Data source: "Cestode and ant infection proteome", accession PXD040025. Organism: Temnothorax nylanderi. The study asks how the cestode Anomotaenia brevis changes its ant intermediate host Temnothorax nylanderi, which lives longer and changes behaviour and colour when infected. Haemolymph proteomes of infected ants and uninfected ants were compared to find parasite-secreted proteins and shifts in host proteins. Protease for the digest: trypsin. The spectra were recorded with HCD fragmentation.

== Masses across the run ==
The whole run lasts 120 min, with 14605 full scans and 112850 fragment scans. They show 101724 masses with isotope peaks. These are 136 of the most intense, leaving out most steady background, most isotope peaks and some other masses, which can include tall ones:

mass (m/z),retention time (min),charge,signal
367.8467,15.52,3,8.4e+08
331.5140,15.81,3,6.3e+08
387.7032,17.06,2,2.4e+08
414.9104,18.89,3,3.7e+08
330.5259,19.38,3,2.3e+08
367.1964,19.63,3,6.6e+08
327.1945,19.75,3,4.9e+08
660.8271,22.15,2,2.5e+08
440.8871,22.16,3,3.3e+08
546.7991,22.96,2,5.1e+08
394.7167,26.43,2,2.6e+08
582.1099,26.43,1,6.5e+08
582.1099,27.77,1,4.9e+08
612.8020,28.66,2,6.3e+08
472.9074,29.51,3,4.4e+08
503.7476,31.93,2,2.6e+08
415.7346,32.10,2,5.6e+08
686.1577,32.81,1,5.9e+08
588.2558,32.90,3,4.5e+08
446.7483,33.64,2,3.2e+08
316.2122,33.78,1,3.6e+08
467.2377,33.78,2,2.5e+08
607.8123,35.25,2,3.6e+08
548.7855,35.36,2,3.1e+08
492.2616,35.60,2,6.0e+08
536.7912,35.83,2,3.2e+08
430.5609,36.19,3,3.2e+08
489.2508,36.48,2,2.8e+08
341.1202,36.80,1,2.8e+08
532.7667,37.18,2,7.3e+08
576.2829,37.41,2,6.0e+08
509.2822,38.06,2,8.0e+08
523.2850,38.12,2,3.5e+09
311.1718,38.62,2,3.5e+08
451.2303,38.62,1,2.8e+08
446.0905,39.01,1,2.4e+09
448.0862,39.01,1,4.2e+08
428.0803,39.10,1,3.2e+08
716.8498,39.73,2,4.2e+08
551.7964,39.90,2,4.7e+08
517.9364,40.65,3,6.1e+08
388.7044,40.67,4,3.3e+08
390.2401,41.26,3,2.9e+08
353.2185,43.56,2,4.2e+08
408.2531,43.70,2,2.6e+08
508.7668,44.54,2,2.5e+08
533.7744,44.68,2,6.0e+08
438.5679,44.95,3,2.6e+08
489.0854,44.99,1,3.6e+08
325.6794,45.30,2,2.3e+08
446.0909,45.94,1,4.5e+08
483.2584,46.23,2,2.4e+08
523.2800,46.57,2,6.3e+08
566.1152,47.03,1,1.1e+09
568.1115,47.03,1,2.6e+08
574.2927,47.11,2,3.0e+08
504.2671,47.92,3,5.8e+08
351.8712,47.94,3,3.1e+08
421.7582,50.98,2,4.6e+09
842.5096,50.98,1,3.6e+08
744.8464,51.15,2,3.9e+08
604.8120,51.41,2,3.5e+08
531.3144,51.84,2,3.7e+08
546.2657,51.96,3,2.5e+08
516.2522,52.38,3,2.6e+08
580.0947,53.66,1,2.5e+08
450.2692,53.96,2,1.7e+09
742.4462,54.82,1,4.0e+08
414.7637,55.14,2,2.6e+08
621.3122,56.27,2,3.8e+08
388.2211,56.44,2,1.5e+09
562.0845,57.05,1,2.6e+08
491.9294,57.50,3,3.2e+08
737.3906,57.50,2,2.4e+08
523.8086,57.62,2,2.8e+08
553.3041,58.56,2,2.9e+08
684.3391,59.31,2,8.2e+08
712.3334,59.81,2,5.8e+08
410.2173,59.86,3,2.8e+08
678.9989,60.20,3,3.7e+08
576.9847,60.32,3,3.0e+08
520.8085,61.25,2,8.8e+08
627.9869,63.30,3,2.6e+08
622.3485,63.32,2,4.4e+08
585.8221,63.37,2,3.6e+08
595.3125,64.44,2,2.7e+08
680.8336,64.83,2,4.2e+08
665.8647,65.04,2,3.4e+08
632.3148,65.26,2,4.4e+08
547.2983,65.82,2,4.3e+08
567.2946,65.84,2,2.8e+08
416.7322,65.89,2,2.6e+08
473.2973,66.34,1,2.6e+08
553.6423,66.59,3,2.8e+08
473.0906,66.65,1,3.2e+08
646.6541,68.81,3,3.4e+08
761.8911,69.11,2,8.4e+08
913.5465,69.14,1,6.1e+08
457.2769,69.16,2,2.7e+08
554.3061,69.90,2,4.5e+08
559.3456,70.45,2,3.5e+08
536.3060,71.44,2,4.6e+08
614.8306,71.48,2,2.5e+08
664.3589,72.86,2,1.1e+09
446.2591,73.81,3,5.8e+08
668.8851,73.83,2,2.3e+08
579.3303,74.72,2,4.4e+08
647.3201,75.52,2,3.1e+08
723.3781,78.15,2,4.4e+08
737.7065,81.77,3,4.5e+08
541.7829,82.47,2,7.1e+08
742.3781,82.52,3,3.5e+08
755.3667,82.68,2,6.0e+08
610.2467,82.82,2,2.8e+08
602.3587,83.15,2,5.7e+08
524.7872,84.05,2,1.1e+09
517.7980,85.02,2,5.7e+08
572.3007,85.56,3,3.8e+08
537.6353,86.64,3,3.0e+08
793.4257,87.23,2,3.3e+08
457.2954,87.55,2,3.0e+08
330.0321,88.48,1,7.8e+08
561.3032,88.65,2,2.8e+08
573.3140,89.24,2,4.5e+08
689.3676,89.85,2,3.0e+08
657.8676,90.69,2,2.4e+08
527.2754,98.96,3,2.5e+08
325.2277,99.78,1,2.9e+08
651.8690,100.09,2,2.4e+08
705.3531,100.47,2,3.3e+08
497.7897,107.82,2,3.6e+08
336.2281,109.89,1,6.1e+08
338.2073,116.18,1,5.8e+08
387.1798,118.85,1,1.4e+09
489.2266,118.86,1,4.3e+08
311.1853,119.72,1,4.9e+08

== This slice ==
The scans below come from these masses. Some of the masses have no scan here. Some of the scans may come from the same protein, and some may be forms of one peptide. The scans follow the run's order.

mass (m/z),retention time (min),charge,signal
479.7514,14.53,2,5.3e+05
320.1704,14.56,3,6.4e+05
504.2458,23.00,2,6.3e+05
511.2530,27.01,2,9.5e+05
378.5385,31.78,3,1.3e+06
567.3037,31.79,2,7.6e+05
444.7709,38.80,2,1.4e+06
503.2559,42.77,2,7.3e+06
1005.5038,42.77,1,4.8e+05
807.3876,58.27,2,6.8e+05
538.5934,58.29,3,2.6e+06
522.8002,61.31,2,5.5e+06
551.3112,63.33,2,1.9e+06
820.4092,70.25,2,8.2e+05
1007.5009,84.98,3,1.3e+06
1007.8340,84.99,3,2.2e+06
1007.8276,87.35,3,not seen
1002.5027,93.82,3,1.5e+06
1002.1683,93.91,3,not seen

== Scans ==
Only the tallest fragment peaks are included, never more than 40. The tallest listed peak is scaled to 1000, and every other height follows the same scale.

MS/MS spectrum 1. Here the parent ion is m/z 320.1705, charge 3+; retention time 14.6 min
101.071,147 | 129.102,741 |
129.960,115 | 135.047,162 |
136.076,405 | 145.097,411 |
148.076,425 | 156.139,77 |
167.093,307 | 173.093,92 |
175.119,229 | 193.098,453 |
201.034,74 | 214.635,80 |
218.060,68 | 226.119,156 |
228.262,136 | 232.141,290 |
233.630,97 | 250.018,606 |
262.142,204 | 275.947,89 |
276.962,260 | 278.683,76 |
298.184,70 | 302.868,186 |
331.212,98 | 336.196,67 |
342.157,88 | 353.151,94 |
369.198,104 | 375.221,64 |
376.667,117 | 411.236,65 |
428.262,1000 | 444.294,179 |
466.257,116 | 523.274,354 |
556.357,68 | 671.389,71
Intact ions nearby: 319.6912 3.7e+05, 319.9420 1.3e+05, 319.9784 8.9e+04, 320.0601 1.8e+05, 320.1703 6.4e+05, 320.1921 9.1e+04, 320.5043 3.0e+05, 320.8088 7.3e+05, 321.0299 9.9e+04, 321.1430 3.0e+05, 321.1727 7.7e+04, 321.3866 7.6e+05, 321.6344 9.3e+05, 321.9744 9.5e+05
Fragment annotation:
- y1 +R, 175.119
- y2 +G, 232.141
- y3 +V, 331.212
- y4 +P, 428.262
- y4^2, 214.635
- y5 +K, 556.357
- y5^2, 278.683
- y6 +D, 671.389
- y6^2, 336.196
- b2 +TA, 173.093
- y4-NH3, 411.236
- a2, 145.097
Proposed peptide: TADDKPVGR
Certainty: 0.99
From: Peptidyl-prolyl cis-trans isomerase (LOC112465449, A0A6J1R757, Temnothorax curvispinosus)

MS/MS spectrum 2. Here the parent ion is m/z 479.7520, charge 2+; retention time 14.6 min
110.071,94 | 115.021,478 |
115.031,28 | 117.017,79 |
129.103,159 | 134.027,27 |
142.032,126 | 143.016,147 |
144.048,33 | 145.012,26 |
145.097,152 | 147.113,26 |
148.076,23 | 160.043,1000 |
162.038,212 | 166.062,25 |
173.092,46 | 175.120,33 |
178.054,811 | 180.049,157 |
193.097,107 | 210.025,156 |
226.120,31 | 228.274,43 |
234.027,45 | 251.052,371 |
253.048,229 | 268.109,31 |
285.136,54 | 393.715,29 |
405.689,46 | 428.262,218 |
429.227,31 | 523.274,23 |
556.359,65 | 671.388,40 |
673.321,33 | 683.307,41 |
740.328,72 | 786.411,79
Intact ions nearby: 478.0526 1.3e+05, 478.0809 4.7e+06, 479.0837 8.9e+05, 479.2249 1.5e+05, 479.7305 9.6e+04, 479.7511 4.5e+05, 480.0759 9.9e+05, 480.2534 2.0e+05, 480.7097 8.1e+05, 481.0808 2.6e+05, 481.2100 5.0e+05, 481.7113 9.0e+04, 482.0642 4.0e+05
Same neutral mass as scan 1, at another charge and at about the same time. Shared peaks include scan 1's b2, y1, y4, y5 and y6.
Fragment annotation:
- y1 +R, 175.120
- y4 +PVG, 428.262
- y5 +K, 556.359
- y6 +D, 671.388
- y7 +D, 786.411
- y7^2, 393.715
- y8^2 +A, 429.227
- b2 +TA, 173.092
- a2, 145.097
Proposed peptide: TADDKPVGR
Certainty: 0.90
From: Peptidyl-prolyl cis-trans isomerase (LOC112465449, A0A6J1R757, Temnothorax curvispinosus)

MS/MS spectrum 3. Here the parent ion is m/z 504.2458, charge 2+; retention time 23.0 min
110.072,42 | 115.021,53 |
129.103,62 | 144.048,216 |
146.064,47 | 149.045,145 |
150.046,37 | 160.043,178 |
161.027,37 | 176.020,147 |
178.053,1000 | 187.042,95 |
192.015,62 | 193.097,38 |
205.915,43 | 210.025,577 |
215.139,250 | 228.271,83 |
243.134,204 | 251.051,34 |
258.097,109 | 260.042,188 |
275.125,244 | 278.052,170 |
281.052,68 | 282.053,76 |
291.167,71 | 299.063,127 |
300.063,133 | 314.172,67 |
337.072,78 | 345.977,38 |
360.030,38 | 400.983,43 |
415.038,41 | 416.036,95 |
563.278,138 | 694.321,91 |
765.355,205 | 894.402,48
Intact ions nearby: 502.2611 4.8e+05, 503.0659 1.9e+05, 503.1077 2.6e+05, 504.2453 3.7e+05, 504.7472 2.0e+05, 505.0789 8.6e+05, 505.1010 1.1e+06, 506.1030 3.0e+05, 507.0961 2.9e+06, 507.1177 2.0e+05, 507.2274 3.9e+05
Fragment annotation:
- y3 +SGK, 291.167
- y6 +GSQ, 563.278
- y7 +M, 694.321
- y8 +A, 765.355
- y9 +E, 894.402
- b2 +LE, 243.134
- b3 +A, 314.172
- y1-H2O, 129.103
- a2, 215.139
Proposed peptide: LEAMGSQSGK
Certainty: 0.99
From: Peptidyl-prolyl cis-trans isomerase (LOC112465449, A0A6J1R757, Temnothorax curvispinosus)

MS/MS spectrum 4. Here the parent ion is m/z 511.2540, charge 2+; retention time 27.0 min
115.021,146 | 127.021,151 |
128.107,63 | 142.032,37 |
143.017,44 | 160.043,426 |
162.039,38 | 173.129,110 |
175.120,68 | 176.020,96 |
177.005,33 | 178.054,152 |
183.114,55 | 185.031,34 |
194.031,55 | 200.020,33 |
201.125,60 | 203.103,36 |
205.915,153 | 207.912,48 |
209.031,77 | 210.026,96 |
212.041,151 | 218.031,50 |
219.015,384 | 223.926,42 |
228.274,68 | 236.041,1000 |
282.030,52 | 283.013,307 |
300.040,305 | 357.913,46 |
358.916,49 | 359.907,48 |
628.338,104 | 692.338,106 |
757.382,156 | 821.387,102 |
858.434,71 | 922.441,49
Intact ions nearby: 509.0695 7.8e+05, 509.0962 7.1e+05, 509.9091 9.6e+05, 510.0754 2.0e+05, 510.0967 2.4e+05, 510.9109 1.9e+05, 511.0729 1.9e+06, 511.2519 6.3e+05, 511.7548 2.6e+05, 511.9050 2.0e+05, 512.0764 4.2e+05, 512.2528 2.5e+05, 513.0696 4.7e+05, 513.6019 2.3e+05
Fragment annotation:
- y1 +R, 175.120
- y6, 692.338
- y7 +E, 821.387
- y8 +T, 922.441
- b2 +VT, 201.125
- y8-CH4SO, 858.434
- b2-H2O, 183.114
- a2, 173.129
Proposed peptide: VTEGM[Oxidation]DVVR
Certainty: 0.90
From: Peptidyl-prolyl cis-trans isomerase (LOC112465449, A0A6J1R757, Temnothorax curvispinosus)

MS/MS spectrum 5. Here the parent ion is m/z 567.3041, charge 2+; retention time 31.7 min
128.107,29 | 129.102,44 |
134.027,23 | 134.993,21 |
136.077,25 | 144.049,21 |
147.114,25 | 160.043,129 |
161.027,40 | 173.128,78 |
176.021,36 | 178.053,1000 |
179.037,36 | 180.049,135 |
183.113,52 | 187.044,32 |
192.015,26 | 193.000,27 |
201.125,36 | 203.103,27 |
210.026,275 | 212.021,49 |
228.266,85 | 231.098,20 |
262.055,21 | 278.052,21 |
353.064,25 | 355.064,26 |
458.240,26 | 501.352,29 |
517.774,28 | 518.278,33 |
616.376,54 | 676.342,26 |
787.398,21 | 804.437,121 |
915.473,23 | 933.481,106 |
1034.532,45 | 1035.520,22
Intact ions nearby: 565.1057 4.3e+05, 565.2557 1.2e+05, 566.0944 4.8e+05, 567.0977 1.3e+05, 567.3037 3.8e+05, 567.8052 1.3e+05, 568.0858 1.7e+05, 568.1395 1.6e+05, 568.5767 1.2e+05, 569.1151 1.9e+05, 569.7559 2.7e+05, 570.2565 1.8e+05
Compared with scan 4, this peptide measures about 112.10 Da heavier. Recurring here: scan 4's b2. Shifted by that mass: scan 4's y6 to 804.437 (y7 here), y7 to 933.481 (y8 here), y8 to 1034.532 (y9 here).
Fragment annotation:
- y1 +K, 147.114
- y4 +VVR, 501.352
- y5 +D, 616.376
- y7 +GM, 804.437
- y8 +E, 933.481
- y9 +T, 1034.532
- y9^2, 517.774
- b2 +VT, 201.125
- y1-H2O, 129.102
- y7-NH3, 787.398
- y8-H2O, 915.473
- y8-H2O^2, 458.240
- b2-H2O, 183.113
- a2, 173.128
- y9^2 isotope, 518.278
Proposed peptide: VTEGMDVVRK
Certainty: 0.99
From: Peptidyl-prolyl cis-trans isomerase (LOC112465449, A0A6J1R757, Temnothorax curvispinosus)

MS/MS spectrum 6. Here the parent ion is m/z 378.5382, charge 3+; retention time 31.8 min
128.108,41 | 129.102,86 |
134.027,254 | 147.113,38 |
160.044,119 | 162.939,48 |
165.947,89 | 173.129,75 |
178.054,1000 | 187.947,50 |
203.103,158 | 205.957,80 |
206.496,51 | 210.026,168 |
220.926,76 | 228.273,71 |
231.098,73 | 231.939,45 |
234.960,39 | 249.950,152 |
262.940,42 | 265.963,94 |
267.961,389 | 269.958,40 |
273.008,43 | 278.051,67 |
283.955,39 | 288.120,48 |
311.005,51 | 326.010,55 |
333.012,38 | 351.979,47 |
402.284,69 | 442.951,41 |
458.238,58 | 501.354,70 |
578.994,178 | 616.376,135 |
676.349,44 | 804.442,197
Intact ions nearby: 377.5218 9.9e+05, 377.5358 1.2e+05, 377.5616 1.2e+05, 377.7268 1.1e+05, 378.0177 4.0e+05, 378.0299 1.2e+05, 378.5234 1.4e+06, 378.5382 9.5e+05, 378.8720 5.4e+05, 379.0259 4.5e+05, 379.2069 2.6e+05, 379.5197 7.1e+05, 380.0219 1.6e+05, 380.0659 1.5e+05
Same neutral mass as scan 5, at another charge and at about the same time. Recurring here: scan 5's y1, y4, y5 and y7.
Fragment annotation:
- y1 +K, 147.113
- y3 +VR, 402.284
- y4 +V, 501.354
- y5 +D, 616.376
- y7 +GM, 804.442
- y1-H2O, 129.102
- y8-H2O^2, 458.238
- a2, 173.129
Proposed peptide: VTEGMDVVRK
Certainty: 0.90
From: Peptidyl-prolyl cis-trans isomerase (LOC112465449, A0A6J1R757, Temnothorax curvispinosus)

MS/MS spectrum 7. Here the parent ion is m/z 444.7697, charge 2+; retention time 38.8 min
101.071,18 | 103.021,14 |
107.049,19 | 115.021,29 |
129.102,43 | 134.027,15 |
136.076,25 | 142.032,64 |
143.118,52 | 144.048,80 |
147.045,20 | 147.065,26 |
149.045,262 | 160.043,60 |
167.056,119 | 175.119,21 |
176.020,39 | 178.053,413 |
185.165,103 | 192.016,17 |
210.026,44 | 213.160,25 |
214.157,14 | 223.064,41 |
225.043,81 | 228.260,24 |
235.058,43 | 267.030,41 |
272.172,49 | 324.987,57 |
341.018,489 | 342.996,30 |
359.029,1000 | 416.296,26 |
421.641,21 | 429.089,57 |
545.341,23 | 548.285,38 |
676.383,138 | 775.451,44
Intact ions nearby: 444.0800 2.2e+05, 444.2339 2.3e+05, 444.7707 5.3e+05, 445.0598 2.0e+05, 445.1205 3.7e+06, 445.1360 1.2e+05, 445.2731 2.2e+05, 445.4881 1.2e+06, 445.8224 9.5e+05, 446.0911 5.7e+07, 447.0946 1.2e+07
Fragment annotation:
- y3 +LRK, 416.296
- y4 +E, 545.341
- y5 +M, 676.383
- y6 +V, 775.451
- b2 +IV, 213.160
- y1-H2O, 129.102
- a2, 185.165
Proposed peptide: IVMELRK
Certainty: 0.80
From: Peptidyl-prolyl cis-trans isomerase (LOC112465449, A0A6J1R757, Temnothorax curvispinosus), if the peptide is right

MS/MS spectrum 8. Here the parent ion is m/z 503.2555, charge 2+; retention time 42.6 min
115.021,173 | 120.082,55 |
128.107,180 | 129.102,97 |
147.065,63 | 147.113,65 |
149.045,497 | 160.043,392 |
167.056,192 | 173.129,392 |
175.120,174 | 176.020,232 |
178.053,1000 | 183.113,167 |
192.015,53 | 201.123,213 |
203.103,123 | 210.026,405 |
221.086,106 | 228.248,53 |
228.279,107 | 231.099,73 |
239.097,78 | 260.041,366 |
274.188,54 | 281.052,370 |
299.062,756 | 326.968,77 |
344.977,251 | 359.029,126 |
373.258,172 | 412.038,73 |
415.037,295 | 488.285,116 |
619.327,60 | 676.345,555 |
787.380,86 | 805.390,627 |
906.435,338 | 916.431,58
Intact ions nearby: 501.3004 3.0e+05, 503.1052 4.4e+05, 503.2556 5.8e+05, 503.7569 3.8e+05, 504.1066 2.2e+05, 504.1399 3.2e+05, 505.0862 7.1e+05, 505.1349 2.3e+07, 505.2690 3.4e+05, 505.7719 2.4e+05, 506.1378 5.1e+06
Against scan 4, this peptide measures about 16.00 Da lighter. Recurring here: scan 4's b2 and y1. Moved by the same mass: that scan's y6 to 676.345, y7 to 805.390, y8 to 906.435.
Fragment annotation:
- y1 +R, 175.120
- y2 +V, 274.188
- y3 +V, 373.258
- y4 +D, 488.285
- y5 +M, 619.327
- y6 +G, 676.345
- y7 +E, 805.390
- y8 +T, 906.435
- b2 +VT, 201.123
- y7-H2O, 787.380
- b2-H2O, 183.113
- a2, 173.129
Proposed peptide: VTEGMDVVR
Certainty: 0.99
From: Peptidyl-prolyl cis-trans isomerase (LOC112465449, A0A6J1R757, Temnothorax curvispinosus)

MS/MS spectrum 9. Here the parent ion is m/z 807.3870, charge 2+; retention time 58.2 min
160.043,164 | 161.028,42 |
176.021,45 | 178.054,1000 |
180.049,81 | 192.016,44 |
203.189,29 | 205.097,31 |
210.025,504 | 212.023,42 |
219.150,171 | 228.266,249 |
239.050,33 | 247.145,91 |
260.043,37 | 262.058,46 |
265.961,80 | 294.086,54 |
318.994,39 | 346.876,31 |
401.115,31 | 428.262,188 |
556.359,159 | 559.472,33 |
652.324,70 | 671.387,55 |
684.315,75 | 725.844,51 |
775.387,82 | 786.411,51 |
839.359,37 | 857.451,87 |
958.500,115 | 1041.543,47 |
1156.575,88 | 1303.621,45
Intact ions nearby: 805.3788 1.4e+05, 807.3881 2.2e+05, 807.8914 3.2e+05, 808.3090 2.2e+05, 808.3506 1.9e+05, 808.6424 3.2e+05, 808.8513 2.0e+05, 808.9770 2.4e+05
Relative to scan 1, this peptide measures about 655.27 Da heavier. Recurring here: scan 1's y4, y5 and y6.
Fragment annotation:
- y4, 428.262
- y5 +K, 556.359
- y6 +D, 671.387
- y7 +D, 786.411
- y8 +A, 857.451
- y9 +T, 958.500
- y12^2 +FDM[Oxidation], 684.315
- b2 +VF, 247.145
- y12-CH4SO^2, 652.324
- a2, 219.150
- parent-CH4SO^2, 775.387
Proposed peptide: VFFDM[Oxidation]TADDKPVGR
Certainty: 0.99
From: Peptidyl-prolyl cis-trans isomerase (LOC112465449, A0A6J1R757, Temnothorax curvispinosus)

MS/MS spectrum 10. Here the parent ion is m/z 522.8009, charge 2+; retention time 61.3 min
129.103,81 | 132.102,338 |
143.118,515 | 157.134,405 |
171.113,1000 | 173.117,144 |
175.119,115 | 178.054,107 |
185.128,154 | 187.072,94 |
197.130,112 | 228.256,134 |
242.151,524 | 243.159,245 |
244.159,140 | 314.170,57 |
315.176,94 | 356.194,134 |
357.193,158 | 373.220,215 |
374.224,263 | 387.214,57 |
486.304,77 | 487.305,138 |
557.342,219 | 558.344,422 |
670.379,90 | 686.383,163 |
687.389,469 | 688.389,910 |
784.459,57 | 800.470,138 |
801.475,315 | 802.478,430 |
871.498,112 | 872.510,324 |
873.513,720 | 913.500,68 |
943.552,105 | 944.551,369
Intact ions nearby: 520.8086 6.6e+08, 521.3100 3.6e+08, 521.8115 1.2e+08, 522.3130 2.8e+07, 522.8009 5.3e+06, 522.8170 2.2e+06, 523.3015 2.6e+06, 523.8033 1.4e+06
Fragment annotation:
- y1 +L, 132.102
- b8, 784.459
- b9 +E, 913.500
Proposed peptide: KIIVADSGEL
Certainty: 0.45
From: Peptidyl-prolyl cis-trans isomerase (LOC112465449, A0A6J1R757, Temnothorax curvispinosus), if the peptide is right

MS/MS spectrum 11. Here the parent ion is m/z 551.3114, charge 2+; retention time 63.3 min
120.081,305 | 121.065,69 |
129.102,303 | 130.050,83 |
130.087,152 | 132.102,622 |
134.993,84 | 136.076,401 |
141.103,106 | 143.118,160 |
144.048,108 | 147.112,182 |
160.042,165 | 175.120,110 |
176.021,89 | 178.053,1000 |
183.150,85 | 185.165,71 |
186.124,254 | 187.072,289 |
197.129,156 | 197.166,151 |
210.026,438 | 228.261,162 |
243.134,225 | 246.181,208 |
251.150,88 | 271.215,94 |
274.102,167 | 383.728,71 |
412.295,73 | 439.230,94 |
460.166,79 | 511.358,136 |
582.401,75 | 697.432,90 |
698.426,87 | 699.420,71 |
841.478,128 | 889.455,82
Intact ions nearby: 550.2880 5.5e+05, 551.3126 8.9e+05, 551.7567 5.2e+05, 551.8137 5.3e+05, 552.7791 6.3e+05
Fragment annotation:
- y1 +L, 132.102
- b1 +[Carbamidomethyl]-K, 186.124
- b3 +II, 412.295
- b4 +V, 511.358
- b5 +A, 582.401
- b6 +D, 697.432
- b8 +SG, 841.478
- y2-H2O, 243.134
- b7-H2O^2, 383.728
- a2, 271.215
- internal-ADS, 274.102
Proposed peptide: [Carbamidomethyl]-KIIVADSGEL
Certainty: 0.80
Other possibilities: K[Carbamidomethyl]IIVADSGEL, probability 0.05
The doubt is over which residue is modified.
From: Peptidyl-prolyl cis-trans isomerase (LOC112465449, A0A6J1R757, Temnothorax curvispinosus)

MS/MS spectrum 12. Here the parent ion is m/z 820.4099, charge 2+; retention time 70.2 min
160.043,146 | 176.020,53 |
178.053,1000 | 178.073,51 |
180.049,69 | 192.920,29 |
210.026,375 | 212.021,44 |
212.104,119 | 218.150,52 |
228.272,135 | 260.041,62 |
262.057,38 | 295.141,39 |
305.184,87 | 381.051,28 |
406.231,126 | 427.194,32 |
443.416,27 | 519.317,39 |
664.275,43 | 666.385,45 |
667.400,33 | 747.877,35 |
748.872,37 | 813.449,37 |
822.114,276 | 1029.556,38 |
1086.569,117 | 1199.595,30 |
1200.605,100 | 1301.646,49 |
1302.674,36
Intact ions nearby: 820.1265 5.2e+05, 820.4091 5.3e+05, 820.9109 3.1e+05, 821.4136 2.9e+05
Fragment annotation:
- y2 +AK, 218.150
- y3 +S, 305.184
- y4 +T, 406.231
- y5 +I, 519.317
- y6 +F, 666.385
- y7 +F, 813.449
- y11, 1199.595
- y14-NH3^2, 747.877
Proposed peptide: AGPNTNGSQFFITSAK
Certainty: 0.90
From: Peptidyl-prolyl cis-trans isomerase (LOC112465449, A0A6J1R757, Temnothorax curvispinosus)

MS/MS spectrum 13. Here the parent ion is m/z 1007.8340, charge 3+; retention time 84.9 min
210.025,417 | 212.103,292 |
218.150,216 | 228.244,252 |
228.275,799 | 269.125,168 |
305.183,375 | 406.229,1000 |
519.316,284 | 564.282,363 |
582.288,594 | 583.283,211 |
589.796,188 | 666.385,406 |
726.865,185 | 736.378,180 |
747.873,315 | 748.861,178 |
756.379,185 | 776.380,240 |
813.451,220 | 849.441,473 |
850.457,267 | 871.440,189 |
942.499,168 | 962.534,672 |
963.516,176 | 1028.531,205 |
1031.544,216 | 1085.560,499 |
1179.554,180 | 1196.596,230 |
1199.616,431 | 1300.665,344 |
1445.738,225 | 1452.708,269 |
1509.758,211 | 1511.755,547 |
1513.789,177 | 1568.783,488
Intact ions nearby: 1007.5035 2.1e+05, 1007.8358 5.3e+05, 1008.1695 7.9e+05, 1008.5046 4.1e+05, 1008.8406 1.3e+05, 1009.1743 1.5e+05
Fragment annotation:
- y2 +AK, 218.150
- y3 +S, 305.183
- y4 +T, 406.229
- y5 +I, 519.316
- y6 +F, 666.385
- y7 +F, 813.451
- y9 +SQ, 1028.531
- y10 +G, 1085.560
- y11 +N, 1199.616
- y12 +T, 1300.665
- y14 +PN, 1511.755
- y14^2, 756.379
- y15 +G, 1568.783
- b5, 582.288
- b8 +PGI, 849.441
- b9 +L, 962.534
- b11 +SM[Oxidation], 1196.596
- b14 +ANA, 1452.708
- b14^2, 726.865
- b15 +G, 1509.758
- y14-NH3^2, 747.873
- y15-NH3^2, 776.380
- b5-H2O, 564.282
- b10-H2O, 1031.544
- b11-H2O^2, 589.796
- b15-CH4SO, 1445.738
- internal-PN, 212.103
- internal-GPN, 269.125
Proposed peptide: LTHTEPGILSM[Oxidation]ANAGPNTNGSQFFITSAK with an M+1 precursor
Certainty: 0.99
From: Peptidyl-prolyl cis-trans isomerase (LOC112465449, A0A6J1R757, Temnothorax curvispinosus)

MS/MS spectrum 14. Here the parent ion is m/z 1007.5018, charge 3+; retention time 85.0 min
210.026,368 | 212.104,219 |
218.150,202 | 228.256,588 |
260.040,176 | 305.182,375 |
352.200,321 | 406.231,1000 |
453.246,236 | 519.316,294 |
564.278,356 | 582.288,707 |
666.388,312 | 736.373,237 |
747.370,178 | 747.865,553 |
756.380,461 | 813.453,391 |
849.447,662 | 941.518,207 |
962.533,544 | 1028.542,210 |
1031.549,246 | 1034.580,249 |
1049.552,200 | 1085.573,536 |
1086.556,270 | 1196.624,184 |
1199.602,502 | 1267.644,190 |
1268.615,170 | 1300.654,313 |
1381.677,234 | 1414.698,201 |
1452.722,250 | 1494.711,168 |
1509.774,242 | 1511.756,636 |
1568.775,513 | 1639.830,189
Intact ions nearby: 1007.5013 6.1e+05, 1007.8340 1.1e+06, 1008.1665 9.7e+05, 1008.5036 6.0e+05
Compared with scan 12, this peptide measures about 1380.68 Da heavier. The peaks in common include that scan's y2, y3, y4, y5, y6, y7 and y11.
Fragment annotation:
- y2 +AK, 218.150
- y3 +S, 305.182
- y4 +T, 406.231
- y5 +I, 519.316
- y6 +F, 666.388
- y7 +F, 813.453
- y8 +Q, 941.518
- y9 +S, 1028.542
- y10 +G, 1085.573
- y11 +N, 1199.602
- y12 +T, 1300.654
- y13 +N, 1414.698
- y14 +P, 1511.756
- y14^2, 756.380
- y15 +G, 1568.775
- y16 +A, 1639.830
- b3 +LTH, 352.200
- b4 +T, 453.246
- b5 +E, 582.288
- b7 +PG, 736.373
- b8 +I, 849.447
- b9 +L, 962.533
- b10 +S, 1049.552
- b12 +M[Oxidation]A, 1267.644
- b13 +N, 1381.677
- b14 +A, 1452.722
- y14-NH3, 1494.711
- y14-H2O^2, 747.370
- y14-NH3^2, 747.865
- b5-H2O, 564.278
- b10-H2O, 1031.549
- internal-PN, 212.104
Proposed peptide: LTHTEPGILSM[Oxidation]ANAGPNTNGSQFFITSAK
Certainty: 0.99
From: Peptidyl-prolyl cis-trans isomerase (LOC112465449, A0A6J1R757, Temnothorax curvispinosus)

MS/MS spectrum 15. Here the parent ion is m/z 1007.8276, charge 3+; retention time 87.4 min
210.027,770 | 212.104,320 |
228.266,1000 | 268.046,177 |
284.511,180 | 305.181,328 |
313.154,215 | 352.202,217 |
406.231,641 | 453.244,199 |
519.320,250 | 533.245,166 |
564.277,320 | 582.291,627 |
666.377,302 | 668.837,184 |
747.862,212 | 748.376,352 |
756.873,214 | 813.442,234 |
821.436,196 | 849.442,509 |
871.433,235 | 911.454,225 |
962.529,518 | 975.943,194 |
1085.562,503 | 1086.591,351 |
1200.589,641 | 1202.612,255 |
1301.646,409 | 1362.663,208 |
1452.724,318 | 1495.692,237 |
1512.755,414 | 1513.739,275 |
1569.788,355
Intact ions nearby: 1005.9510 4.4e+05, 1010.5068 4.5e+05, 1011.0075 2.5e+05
Relative to scan 14, this peptide measures about 0.98 Da heavier. Recurring here: scan 14's b9, b14, y3, y4, y5, y6, y7 and y10. Moved by the same mass, divided by the ion's charge: scan 14's y11 to 1200.589, y12 to 1301.646, y14 to 1512.755, y14^2 to 756.873.
Fragment annotation:
- y3 +SAK, 305.181
- y4 +T, 406.231
- y5 +I, 519.320
- y6 +F, 666.377
- y7 +F, 813.442
- y10 +GSQ, 1085.562
- y11 +N[Deamidated], 1200.589
- y12 +T, 1301.646
- y14 +PN, 1512.755
- y14^2, 756.873
- b3 +LTH, 352.202
- b4 +T, 453.244
- b5 +E, 582.291
- b8 +PGI, 849.442
- b9 +L, 962.529
- b14, 1452.724
- b18^2, 911.454
- y14-NH3, 1495.692
- y14-H2O^2, 747.862
- b5-H2O, 564.277
- internal-PN, 212.104
- internal-PNT, 313.154
Proposed peptide: LTHTEPGILSM[Oxidation]ANAGPNTN[Deamidated]GSQFFITSAK
Certainty: 0.98
From: Peptidyl-prolyl cis-trans isomerase (LOC112465449, A0A6J1R757, Temnothorax curvispinosus)

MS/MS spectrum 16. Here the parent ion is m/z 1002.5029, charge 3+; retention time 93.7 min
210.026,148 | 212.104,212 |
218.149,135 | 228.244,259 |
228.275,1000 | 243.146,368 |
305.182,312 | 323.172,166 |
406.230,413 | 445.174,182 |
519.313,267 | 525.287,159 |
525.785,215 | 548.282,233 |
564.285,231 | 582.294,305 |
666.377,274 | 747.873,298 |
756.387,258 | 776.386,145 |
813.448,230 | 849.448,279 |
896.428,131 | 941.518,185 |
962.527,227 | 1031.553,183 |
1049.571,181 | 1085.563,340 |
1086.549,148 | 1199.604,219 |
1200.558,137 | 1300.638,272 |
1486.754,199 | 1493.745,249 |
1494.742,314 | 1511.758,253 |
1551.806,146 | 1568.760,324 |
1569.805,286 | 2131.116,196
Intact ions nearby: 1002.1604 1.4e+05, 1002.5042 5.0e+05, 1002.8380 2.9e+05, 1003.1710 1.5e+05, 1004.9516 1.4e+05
Fragment annotation:
- y2 +AK, 218.149
- y3 +S, 305.182
- y4 +T, 406.230
- y5 +I, 519.313
- y6 +F, 666.377
- y7 +F, 813.448
- y8 +Q, 941.518
- y10 +GS, 1085.563
- y11 +N, 1199.604
- y12 +T, 1300.638
- y14 +PN, 1511.758
- y14^2, 756.387
- y15 +G, 1568.760
- b5, 582.294
- b8 +PGI, 849.448
- b9 +L, 962.527
- b10 +S, 1049.571
- b10^2, 525.287
- b15, 1493.745
- y14-NH3, 1494.742
- y14-NH3^2, 747.873
- y15-NH3^2, 776.386
- b5-H2O, 564.285
- b10-H2O, 1031.553
- internal-PN, 212.104
- b10^2 isotope, 525.785
Proposed peptide: LTHTEPGILSMANAGPNTNGSQFFITSAK with an M+1 precursor
Certainty: 0.95
From: Peptidyl-prolyl cis-trans isomerase (LOC112465449, A0A6J1R757, Temnothorax curvispinosus)

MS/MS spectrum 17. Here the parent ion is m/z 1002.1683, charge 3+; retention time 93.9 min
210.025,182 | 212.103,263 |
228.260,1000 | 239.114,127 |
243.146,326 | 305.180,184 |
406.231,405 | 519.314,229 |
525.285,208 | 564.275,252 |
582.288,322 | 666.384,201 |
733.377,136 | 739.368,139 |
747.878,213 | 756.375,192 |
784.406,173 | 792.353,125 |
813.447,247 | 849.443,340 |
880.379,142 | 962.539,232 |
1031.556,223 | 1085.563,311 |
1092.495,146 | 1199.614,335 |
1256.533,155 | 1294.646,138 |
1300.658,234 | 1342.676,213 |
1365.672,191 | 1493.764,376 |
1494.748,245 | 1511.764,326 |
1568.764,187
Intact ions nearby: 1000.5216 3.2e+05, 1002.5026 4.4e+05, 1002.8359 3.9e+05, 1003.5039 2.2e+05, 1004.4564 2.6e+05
Against scan 14, this peptide measures about 16.00 Da lighter. Shared peaks include that scan's y6, y7, y10, y11, y12, y14, y14^2 and y15. Shifted by that mass: that scan's b13 to 1365.672.
Fragment annotation:
- y3 +SAK, 305.180
- y4 +T, 406.231
- y5 +I, 519.314
- y6 +F, 666.384
- y7 +F, 813.447
- y10 +GSQ, 1085.563
- y11 +N, 1199.614
- y12 +T, 1300.658
- y14 +PN, 1511.764
- y14^2, 756.375
- y15 +G, 1568.764
- b5, 582.288
- b8 +PGI, 849.443
- b9 +L, 962.539
- b10^2 +S, 525.285
- b13 +MAN, 1365.672
- b15 +AG, 1493.764
- y14-NH3, 1494.748
- y14-NH3^2, 747.878
- b5-H2O, 564.275
- b10-H2O, 1031.556
- internal-PN, 212.103
- internal-TH, 239.114
Proposed peptide: LTHTEPGILSMANAGPNTNGSQFFITSAK
Certainty: 0.99
From: Peptidyl-prolyl cis-trans isomerase (LOC112465449, A0A6J1R757, Temnothorax curvispinosus)

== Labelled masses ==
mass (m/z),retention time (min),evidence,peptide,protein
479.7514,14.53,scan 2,TADDKPVGR,Peptidyl-prolyl cis-trans isomerase (A0A6J1R757)
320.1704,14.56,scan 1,TADDKPVGR,Peptidyl-prolyl cis-trans isomerase (A0A6J1R757)
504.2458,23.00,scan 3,LEAMGSQSGK,Peptidyl-prolyl cis-trans isomerase (A0A6J1R757)
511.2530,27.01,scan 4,VTEGM[Oxidation]DVVR,Peptidyl-prolyl cis-trans isomerase (A0A6J1R757)
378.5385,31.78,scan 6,VTEGMDVVRK,Peptidyl-prolyl cis-trans isomerase (A0A6J1R757)
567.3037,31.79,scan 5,VTEGMDVVRK,Peptidyl-prolyl cis-trans isomerase (A0A6J1R757)
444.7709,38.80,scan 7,IVMELRK (uncertain),"Peptidyl-prolyl cis-trans isomerase (A0A6J1R757), if the peptide is right"
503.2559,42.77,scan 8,VTEGMDVVR,Peptidyl-prolyl cis-trans isomerase (A0A6J1R757)
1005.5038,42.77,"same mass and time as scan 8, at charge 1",VTEGMDVVR,Peptidyl-prolyl cis-trans isomerase (A0A6J1R757)
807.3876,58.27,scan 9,VFFDM[Oxidation]TADDKPVGR,Peptidyl-prolyl cis-trans isomerase (A0A6J1R757)
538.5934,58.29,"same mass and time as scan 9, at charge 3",VFFDM[Oxidation]TADDKPVGR,Peptidyl-prolyl cis-trans isomerase (A0A6J1R757)
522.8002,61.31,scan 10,KIIVADSGEL (only a guess),"Peptidyl-prolyl cis-trans isomerase (A0A6J1R757), if the peptide is right"
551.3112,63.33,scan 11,[Carbamidomethyl]-KIIVADSGEL (site uncertain),Peptidyl-prolyl cis-trans isomerase (A0A6J1R757)
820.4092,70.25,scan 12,AGPNTNGSQFFITSAK,Peptidyl-prolyl cis-trans isomerase (A0A6J1R757)
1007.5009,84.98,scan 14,LTHTEPGILSM[Oxidation]ANAGPNTNGSQFFITSAK,Peptidyl-prolyl cis-trans isomerase (A0A6J1R757)
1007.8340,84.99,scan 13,LTHTEPGILSM[Oxidation]ANAGPNTNGSQFFITSAK with an M+1 precursor,Peptidyl-prolyl cis-trans isomerase (A0A6J1R757)
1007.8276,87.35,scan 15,LTHTEPGILSM[Oxidation]ANAGPNTN[Deamidated]GSQFFITSAK,Peptidyl-prolyl cis-trans isomerase (A0A6J1R757)
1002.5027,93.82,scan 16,LTHTEPGILSMANAGPNTNGSQFFITSAK with an M+1 precursor,Peptidyl-prolyl cis-trans isomerase (A0A6J1R757)
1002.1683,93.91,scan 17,LTHTEPGILSMANAGPNTNGSQFFITSAK,Peptidyl-prolyl cis-trans isomerase (A0A6J1R757)

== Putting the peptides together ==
- Scans 1, 2, 3, 4, 5, 6, 8, 9, 11, 12, 13, 14, 15, 16 and 17: 8 peptides of Peptidyl-prolyl cis-trans isomerase (LOC112465449, A0A6J1R757, Temnothorax curvispinosus). These scans cover residues 51-64, 135-163, 177-196 and 200-209 of its 209 residues. Scans 7 and 10 may belong here too.